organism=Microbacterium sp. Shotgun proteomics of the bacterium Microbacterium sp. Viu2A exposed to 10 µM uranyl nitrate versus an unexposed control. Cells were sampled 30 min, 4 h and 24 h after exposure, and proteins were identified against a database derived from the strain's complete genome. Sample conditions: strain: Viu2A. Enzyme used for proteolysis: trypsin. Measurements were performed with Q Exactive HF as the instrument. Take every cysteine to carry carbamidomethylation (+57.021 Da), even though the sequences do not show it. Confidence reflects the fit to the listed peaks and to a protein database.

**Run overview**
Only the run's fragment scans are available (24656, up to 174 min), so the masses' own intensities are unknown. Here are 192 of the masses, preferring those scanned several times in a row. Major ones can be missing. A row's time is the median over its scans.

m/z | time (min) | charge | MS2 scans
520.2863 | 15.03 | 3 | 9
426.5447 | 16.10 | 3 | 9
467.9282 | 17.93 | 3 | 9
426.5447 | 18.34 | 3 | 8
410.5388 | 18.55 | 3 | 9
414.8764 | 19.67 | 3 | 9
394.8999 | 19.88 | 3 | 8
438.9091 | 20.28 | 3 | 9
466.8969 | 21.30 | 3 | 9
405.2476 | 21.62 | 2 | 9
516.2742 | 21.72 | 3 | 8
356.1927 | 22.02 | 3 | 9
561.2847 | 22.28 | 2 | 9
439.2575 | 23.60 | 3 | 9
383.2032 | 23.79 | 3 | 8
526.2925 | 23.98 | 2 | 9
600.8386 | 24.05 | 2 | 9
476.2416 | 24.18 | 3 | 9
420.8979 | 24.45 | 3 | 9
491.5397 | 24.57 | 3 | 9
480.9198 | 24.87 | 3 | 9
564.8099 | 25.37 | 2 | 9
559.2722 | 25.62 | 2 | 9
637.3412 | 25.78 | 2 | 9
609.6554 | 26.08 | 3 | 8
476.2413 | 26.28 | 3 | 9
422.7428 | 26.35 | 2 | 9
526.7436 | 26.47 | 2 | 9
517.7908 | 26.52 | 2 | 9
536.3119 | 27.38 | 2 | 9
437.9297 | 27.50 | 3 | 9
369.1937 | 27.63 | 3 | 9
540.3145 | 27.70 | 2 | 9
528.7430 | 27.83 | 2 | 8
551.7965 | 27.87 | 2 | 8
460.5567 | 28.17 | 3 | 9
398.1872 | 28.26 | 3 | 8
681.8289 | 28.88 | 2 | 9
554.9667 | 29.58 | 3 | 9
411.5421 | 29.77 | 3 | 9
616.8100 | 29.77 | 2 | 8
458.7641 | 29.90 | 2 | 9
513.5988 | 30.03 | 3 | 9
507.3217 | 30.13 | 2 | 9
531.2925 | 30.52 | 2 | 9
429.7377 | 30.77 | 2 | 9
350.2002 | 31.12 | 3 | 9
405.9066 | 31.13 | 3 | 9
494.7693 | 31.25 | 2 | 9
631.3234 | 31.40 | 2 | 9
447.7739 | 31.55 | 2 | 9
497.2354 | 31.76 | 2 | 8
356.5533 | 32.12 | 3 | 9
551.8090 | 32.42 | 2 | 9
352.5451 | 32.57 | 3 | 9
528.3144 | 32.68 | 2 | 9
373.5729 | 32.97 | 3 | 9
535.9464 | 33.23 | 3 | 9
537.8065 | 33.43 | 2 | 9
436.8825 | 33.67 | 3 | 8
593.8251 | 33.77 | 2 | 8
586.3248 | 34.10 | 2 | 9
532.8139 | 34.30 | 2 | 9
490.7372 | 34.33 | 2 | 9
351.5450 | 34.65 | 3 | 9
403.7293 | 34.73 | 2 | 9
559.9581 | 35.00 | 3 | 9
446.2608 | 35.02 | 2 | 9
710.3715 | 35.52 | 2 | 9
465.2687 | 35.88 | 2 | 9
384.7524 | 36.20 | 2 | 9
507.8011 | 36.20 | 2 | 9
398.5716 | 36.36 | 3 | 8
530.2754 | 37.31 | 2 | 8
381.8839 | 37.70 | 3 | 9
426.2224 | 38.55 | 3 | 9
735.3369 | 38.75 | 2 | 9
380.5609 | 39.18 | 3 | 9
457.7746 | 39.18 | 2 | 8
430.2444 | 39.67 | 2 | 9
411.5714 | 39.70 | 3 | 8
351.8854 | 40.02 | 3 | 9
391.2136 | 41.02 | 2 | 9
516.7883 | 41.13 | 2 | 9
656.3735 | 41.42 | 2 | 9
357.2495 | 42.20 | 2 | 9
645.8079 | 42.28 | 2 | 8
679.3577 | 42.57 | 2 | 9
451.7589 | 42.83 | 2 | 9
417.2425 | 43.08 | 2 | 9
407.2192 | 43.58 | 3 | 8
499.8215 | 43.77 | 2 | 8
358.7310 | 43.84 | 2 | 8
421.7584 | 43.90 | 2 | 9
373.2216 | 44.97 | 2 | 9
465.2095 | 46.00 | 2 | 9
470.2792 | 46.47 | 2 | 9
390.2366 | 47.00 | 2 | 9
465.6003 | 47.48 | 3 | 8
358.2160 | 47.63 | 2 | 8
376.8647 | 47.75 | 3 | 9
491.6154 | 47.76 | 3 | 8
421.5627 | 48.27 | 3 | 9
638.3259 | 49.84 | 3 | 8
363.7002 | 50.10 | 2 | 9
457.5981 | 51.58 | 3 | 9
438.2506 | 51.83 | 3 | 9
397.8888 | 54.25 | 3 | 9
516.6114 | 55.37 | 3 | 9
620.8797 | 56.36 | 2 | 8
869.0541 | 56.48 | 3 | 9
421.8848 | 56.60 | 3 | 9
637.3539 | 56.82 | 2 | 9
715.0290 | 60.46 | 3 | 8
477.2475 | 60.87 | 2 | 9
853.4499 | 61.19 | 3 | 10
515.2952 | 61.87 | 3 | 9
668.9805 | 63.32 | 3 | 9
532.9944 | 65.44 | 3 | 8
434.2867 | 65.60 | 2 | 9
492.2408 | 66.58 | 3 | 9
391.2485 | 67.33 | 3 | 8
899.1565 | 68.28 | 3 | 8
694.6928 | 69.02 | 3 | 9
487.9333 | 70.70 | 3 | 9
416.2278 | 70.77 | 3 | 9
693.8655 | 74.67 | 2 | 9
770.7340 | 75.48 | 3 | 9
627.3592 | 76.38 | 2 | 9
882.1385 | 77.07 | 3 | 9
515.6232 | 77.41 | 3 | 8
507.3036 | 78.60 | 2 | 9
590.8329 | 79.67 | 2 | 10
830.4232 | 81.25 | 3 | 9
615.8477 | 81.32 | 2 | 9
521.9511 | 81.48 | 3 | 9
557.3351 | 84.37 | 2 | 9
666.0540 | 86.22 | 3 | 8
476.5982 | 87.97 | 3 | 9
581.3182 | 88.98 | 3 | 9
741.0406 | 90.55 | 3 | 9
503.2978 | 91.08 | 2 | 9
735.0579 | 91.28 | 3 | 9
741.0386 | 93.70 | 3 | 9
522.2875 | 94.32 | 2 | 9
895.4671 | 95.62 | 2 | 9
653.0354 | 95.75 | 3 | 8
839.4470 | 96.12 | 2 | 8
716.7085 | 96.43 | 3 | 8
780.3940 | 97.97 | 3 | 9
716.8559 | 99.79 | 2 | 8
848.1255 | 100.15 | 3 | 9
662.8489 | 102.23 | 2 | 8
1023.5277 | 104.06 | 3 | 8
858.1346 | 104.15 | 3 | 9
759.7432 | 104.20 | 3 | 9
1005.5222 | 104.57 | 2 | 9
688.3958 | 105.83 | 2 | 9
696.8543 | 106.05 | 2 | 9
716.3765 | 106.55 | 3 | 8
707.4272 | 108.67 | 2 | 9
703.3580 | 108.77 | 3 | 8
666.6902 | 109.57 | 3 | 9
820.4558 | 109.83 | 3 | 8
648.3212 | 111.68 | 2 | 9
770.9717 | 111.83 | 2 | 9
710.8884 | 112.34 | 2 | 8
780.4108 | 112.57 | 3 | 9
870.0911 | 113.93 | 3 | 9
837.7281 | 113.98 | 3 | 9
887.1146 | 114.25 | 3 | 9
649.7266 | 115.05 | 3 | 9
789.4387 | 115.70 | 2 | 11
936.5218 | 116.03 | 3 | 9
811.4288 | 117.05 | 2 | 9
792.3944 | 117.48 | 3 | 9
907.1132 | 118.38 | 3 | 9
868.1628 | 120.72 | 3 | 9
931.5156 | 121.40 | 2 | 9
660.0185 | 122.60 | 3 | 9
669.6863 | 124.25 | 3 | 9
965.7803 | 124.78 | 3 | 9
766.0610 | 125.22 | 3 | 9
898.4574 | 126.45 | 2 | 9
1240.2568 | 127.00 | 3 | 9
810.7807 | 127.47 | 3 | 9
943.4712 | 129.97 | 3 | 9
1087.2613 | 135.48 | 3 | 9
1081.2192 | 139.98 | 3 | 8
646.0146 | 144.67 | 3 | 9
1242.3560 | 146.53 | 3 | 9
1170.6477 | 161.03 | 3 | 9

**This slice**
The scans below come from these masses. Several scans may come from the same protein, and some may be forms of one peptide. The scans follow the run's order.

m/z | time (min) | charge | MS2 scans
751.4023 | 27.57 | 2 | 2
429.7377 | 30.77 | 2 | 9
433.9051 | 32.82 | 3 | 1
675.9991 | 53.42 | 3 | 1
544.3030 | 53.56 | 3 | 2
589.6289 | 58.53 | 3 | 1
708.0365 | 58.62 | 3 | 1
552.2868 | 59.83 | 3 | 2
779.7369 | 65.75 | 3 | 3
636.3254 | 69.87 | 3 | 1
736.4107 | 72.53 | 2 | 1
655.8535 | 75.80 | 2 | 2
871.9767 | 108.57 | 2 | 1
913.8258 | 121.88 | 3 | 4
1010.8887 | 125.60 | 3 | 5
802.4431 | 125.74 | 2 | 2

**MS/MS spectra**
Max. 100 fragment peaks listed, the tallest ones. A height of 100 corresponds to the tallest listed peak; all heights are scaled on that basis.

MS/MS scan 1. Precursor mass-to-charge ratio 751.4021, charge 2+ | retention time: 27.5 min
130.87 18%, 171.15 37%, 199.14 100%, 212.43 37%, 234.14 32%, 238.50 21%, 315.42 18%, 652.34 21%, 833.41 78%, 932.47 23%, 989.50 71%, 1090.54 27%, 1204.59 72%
Proposed sequence: VVVNTGVGEAARDSK - almost certain
Source protein: 50S ribosomal protein L5 (rplE, A0ACD4B3S2, Microbacterium maritypicum)
Fragment assignments: 171.15 a2, 199.14 b2, 234.14 y2, 652.34 y13^2+, 833.41 y8, 932.47 y9, 989.50 y10, 1090.54 y11, 1204.59 y12

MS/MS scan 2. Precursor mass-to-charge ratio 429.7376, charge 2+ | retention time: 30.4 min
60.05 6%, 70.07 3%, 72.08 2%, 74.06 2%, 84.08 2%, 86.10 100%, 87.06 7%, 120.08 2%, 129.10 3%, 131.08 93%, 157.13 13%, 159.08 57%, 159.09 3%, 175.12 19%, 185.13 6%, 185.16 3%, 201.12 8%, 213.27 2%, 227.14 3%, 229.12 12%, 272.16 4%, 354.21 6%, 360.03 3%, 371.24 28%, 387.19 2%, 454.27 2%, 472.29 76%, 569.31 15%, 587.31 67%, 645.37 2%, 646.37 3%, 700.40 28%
Proposed sequence: SALDTPVR - almost certain
Source protein: Primosomal protein (PWF71_06030, A0AAJ5VDH8, Microbacterium maritypicum)
Fragment assignments: 60.05 a1, 70.07 P immonium, 72.08 V immonium, 74.06 T immonium, 86.10 L/I immonium, 131.08 a2, 157.13 int AL-CO, 159.08 b2, 175.12 y1, 185.13 int AL, 201.12 int LD-CO, 229.12 int LD, 272.16 b3, 354.21 y3-NH3, 371.24 y3, 387.19 b4, 454.27 y4-H2O, 472.29 y4, 569.31 y5-H2O, 587.31 y5, 700.40 y6

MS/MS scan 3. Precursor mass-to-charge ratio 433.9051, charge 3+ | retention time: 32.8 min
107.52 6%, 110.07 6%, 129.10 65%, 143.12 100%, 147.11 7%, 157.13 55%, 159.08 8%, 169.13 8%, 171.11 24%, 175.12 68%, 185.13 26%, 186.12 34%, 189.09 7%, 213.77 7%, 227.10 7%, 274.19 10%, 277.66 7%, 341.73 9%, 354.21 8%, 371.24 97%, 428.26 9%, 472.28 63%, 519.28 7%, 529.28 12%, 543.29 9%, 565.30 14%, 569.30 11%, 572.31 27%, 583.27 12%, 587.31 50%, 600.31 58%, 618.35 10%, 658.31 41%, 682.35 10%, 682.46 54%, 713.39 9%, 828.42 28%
Compared with scan 2, this peptide measures about 441.23 Da heavier. Recurring here: scan 2's y1, y3, y4 and y5. Shifted by that mass: that scan's b2 to 600.31 (b6 here), b3 to 713.39 (b7 here), b4 to 828.42 (b8 here).
Proposed sequence: AVDRSALDTPVR - almost certain
Source protein: Primosomal protein (PWF71_06030, A0AAJ5VDH8, Microbacterium maritypicum)
Fragment assignments: 143.12 a2, 157.13 int AL-CO, 159.08 int SA, 171.11 b2, 175.12 y1, 185.13 int AL, 186.12 y3^2+, 274.19 y2, 354.21 y3-NH3, 371.24 y3, 428.26 int RSAL, 472.28 y4, 529.28 b5, 565.30 y10^2+, 569.30 y5-H2O, 572.31 a6, 587.31 y5, 600.31 b6, 713.39 b7, 828.42 b8

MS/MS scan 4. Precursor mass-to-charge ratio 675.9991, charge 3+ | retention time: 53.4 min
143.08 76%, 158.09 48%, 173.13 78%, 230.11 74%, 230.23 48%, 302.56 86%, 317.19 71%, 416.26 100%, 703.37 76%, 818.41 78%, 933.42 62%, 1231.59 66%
Proposed sequence: AASLTVDHGLQDDSAEVAAR - highly likely
Source protein: tRNA(Ile)-lysidine synthase (tilS, A0AAD3ZXS8, Microbacterium maritypicum)
Fragment assignments: 143.08 b2, 158.09 y1-NH3, 230.11 b3, 317.19 y3, 416.26 y4, 703.37 y7, 818.41 y8, 933.42 y9, 1231.59 y12

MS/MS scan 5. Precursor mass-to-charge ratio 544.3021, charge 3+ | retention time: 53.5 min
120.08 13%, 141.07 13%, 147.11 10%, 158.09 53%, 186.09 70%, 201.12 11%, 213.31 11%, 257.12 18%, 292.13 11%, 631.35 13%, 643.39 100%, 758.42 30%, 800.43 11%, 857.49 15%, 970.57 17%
Proposed sequence: NAAISGFIVDPDRKK - almost certain
Source protein: Valine--tRNA ligase (valS, A0AAD3X5E4, Microbacterium maritypicum)
Fragment assignments: 120.08 F immonium, 147.11 y1, 158.09 a2, 186.09 b2, 201.12 int IS, 257.12 b3, 292.13 int SGF, 631.35 y11^2+, 643.39 y5, 758.42 y6, 857.49 y7, 970.57 y8

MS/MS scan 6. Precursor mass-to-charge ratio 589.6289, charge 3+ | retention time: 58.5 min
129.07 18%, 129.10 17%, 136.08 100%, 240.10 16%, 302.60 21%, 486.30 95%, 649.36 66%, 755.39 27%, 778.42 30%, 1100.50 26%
Proposed sequence: EQLSRDPYEYPTLR - highly likely
Source protein: Thymidylate synthase (thyA, A0AAD3X4V3, Microbacterium maritypicum)
Fragment assignments: 136.08 Y immonium, 240.10 b2-H2O, 486.30 y4, 649.36 y5, 755.39 y12^2+, 778.42 y6, 1100.50 b9-H2O

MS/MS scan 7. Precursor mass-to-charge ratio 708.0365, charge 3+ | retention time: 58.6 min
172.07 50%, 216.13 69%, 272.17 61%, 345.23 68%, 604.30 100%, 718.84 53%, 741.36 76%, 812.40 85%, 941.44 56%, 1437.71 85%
Proposed sequence: SKGNVVTPADVLEAHGSDAVR - highly likely
Source protein: Valine--tRNA ligase (valS, A0AAD3X5E4, Microbacterium maritypicum)
Fragment assignments: 172.07 int GN, 216.13 b2, 345.23 y3, 604.30 y6, 741.36 y7, 812.40 y8, 941.44 y9

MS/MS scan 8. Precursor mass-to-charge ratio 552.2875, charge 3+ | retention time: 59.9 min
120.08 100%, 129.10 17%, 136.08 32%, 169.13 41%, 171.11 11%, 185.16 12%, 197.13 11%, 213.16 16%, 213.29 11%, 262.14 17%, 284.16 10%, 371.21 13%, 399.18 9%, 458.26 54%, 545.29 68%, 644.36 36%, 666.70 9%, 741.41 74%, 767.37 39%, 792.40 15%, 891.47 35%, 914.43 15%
Proposed sequence: TPYKGGYFPVSPVDK - highly likely
Source protein: Type I glutamate--ammonia ligase (glnA, A0ACD4BAB0, Microbacterium maritypicum)
Fragment assignments: 120.08 F immonium, 129.10 y1-H2O, 136.08 Y immonium, 169.13 int PV-CO, 171.11 a2, 197.13 int PV, 262.14 y2, 284.16 int PVS, 371.21 y7^2+, 399.18 int SPVD, 458.26 y4, 545.29 y5, 644.36 y6, 741.41 y7, 767.37 b7, 914.43 b8

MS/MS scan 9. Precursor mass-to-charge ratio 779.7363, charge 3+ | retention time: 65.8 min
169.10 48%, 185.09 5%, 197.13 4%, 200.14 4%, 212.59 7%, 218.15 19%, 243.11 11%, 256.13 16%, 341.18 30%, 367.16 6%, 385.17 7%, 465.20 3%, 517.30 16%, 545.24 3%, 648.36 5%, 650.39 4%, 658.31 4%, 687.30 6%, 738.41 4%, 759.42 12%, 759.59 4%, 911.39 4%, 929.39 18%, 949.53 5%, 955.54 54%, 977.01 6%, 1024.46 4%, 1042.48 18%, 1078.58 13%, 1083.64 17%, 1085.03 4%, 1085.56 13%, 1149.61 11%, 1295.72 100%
Proposed sequence: PASESSQNQIPDKPVLEGLEAK - almost certain
Source protein: Valine--tRNA ligase (valS, A0AAD3X5E4, Microbacterium maritypicum)
Fragment assignments: 169.10 b2, 197.13 int PV, 200.14 y2-H2O, 218.15 y2, 243.11 int QN, 256.13 b3, 341.18 int PDK, 367.16 b4-H2O, 385.17 b4, 517.30 y5, 648.36 y12^2+, 650.39 int PDKPVL, 687.30 b7, 759.42 y7, 911.39 b9-H2O, 929.39 b9, 955.54 y9, 977.01 y18^2+, 1024.46 b10-H2O, 1042.48 b10, 1083.64 y10, 1295.72 y12

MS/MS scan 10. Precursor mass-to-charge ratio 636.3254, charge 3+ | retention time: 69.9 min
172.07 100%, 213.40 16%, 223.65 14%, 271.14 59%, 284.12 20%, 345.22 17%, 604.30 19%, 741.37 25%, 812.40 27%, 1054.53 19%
Relative to scan 7, this peptide measures about 215.13 Da lighter. Shared peaks include that scan's y3, y6, y7 and y8.
Proposed sequence: GNVVTPADVLEAHGSDAVR - highly likely
Source protein: Valine--tRNA ligase (valS, A0AAD3X5E4, Microbacterium maritypicum)
Fragment assignments: 172.07 b2, 271.14 b3, 284.12 int PAD, 345.22 y3, 604.30 y6, 741.37 y7, 812.40 y8, 1054.53 y10

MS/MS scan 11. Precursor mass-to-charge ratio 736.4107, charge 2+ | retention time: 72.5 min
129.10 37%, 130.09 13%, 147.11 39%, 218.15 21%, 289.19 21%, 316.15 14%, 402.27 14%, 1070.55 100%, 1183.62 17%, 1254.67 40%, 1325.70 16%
Proposed sequence: SDIIRLDAADLAAK - highly likely
Source protein: Glutamyl-tRNA(Gln) amidotransferase subunit A (gatA, A0AAD3X4W2, Microbacterium maritypicum)
Fragment assignments: 129.10 y1-H2O, 130.09 y1-NH3, 147.11 y1, 218.15 y2, 289.19 y3, 316.15 b3, 402.27 y4, 1070.55 b10, 1183.62 b11, 1254.67 b12, 1325.70 b13

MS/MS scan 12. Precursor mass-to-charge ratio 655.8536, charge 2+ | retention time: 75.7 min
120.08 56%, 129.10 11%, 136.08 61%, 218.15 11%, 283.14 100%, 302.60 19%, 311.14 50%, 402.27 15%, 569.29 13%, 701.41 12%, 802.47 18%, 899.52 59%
Proposed sequence: FYTPTEAVALAK - almost certain
Source protein: 50S ribosomal protein L1 (rplA, A0ACD4B4H9, Microbacterium maritypicum)
Fragment assignments: 120.08 F immonium, 129.10 y1-H2O, 136.08 Y immonium, 218.15 y2, 283.14 a2, 311.14 b2, 402.27 y4, 569.29 int PTEAVA, 701.41 y7, 802.47 y8, 899.52 y9

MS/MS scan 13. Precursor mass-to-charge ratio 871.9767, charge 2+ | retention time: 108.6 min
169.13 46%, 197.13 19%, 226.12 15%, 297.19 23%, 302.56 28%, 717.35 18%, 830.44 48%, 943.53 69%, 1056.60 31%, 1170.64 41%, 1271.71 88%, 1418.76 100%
Proposed sequence: AGPVFTNILLADEINR - almost certain
Source protein: MoxR family ATPase (F6W70_05950, A0AAD3X435, Microbacterium maritypicum)
Fragment assignments: 169.13 int PV-CO, 197.13 int PV, 226.12 b3, 717.35 y6, 830.44 y7, 943.53 y8, 1056.60 y9, 1170.64 y10, 1271.71 y11, 1418.76 y12

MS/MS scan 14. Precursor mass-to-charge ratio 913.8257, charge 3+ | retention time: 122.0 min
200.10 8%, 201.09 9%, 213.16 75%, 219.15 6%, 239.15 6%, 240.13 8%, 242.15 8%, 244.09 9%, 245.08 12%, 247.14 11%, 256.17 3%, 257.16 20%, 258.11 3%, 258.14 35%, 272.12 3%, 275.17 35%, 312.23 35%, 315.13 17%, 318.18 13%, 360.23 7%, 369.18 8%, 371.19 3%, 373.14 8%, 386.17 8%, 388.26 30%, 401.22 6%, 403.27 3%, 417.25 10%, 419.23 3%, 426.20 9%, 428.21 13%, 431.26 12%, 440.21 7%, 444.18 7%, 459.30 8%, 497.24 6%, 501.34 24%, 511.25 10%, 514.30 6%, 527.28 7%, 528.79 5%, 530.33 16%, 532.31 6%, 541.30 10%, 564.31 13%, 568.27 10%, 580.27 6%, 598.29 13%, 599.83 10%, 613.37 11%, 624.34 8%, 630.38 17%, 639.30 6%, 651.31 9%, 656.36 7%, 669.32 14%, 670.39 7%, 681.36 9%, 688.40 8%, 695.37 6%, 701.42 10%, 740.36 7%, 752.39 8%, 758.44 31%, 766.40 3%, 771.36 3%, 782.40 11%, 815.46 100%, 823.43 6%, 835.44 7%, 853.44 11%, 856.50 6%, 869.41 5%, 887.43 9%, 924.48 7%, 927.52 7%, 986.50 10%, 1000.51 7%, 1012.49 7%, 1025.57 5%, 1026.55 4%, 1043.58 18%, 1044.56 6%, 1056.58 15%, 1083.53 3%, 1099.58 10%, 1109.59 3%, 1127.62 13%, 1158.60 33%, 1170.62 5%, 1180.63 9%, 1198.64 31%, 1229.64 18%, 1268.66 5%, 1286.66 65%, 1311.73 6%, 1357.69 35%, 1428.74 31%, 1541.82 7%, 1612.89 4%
Proposed sequence: VIVFATGPAAEAAIAAGADEVGGAELIQK - almost certain
Source protein: 50S ribosomal protein L1 (rplA, A0ACD4B4H9, Microbacterium maritypicum)
Fragment assignments: 200.10 int AAG, 201.09 int AE, 213.16 b2, 219.15 int VF-CO, 240.13 int PAA, 242.15 int IQ, 244.09 int GAD, 245.08 int DE, 247.14 int VF, 256.17 int AAI, 257.16 y2-H2O, 258.14 y2-NH3, 272.12 int AAE, 275.17 y2, 312.23 b3, 315.13 int AGAD, 318.18 int VFA, 360.23 int IVF, 369.18 int PAAE, 371.19 int GAEL, 373.14 int GADE, 388.26 y3, 419.23 int VFAT, 440.21 int PAAEA, 459.30 b4, 501.34 y4, 511.25 int PAAEAA, 530.33 b5, 613.37 b6-H2O, 630.38 y5, 670.39 b7-H2O, 688.40 b7, 701.42 y6, 758.44 y7, 815.46 y8, 856.50 b9, 927.52 b10, 1025.57 y10-H2O, 1026.55 y22^2+, 1043.58 y10, 1056.58 b11, 1109.59 b12-H2O, 1127.62 b12, 1158.60 y11, 1180.63 b13-H2O, 1198.64 b13, 1229.64 y12, 1268.66 y13-H2O, 1286.66 y13, 1311.73 b14, 1357.69 y14, 1428.74 y15, 1541.82 y16

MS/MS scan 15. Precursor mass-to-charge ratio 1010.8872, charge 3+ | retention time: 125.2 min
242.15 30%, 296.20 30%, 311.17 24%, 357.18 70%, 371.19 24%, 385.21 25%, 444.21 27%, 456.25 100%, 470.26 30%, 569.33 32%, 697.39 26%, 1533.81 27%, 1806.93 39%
Proposed sequence: AVVDAIGAVQTGAGDRPVEPVVLQSIDIVAA - about even
Source protein: Peptidyl-prolyl cis-trans isomerase (F6W70_16750, A0A4Y4B4N0, Microbacterium maritypicum), if the peptide is right
Fragment assignments: 242.15 y3-H2O, 296.20 int PVV, 357.18 int DAIG, 385.21 b4, 444.21 int QSID, 456.25 b5, 470.26 y5-H2O, 569.33 b6, 697.39 b8, 1806.93 b19

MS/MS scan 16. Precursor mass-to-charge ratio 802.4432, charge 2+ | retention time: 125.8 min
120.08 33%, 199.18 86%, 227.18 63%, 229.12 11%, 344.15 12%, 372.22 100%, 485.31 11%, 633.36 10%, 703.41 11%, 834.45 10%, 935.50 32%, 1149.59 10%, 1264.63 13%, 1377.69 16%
Proposed sequence: LILDDVTMAFLPGAK - almost certain
Source protein: Energy-dependent translational throttle protein EttA (ettA, A0ACD4B1E5, Microbacterium maritypicum)
Fragment assignments: 120.08 F immonium, 199.18 a2, 227.18 b2, 229.12 int LD, 344.15 int LDD, 372.22 y4, 485.31 y5, 703.41 y7, 834.45 y8, 935.50 y9, 1149.59 y11, 1264.63 y12, 1377.69 y13

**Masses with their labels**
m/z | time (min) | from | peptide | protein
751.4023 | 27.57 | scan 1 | VVVNTGVGEAARDSK | rplE
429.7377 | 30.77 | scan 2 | SALDTPVR | Primosomal protein (A0AAJ5VDH8)
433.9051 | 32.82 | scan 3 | AVDRSALDTPVR | Primosomal protein (A0AAJ5VDH8)
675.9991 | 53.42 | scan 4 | AASLTVDHGLQDDSAEVAAR | tilS
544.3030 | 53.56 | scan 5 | NAAISGFIVDPDRKK | valS
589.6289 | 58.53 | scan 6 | EQLSRDPYEYPTLR | thyA
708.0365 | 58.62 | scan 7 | SKGNVVTPADVLEAHGSDAVR | valS
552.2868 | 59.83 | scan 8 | TPYKGGYFPVSPVDK | glnA
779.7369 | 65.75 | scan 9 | PASESSQNQIPDKPVLEGLEAK | valS
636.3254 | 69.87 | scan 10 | GNVVTPADVLEAHGSDAVR | valS
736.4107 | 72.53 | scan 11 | SDIIRLDAADLAAK | gatA
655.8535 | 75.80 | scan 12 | FYTPTEAVALAK | rplA
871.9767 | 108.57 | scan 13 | AGPVFTNILLADEINR | MoxR family ATPase (A0AAD3X435)
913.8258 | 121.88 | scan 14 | VIVFATGPAAEAAIAAGADEVGGAELIQK | rplA
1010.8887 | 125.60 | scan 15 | AVVDAIGAVQTGAGDRPVEPVVLQSIDIVAA (uncertain) | Peptidyl-prolyl cis-trans isomerase (A0A4Y4B4N0), if the peptide is right
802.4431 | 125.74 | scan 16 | LILDDVTMAFLPGAK | ettA

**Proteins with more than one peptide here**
- Scans 2 and 3: 2 peptides of Primosomal protein (PWF71_06030, A0AAJ5VDH8, Microbacterium maritypicum). These scans cover residues 460-471 of its 631 residues.
- Scans 5, 7, 9 and 10: 4 peptides of Valine--tRNA ligase (valS, A0AAD3X5E4, Microbacterium maritypicum). These scans cover residues 2-23, 588-602 and 606-626 of its 871 residues.
- Scans 12 and 14: 2 peptides of 50S ribosomal protein L1 (rplA, A0ACD4B4H9, Microbacterium maritypicum). These scans cover residues 20-31 and 75-103 of its 229 residues.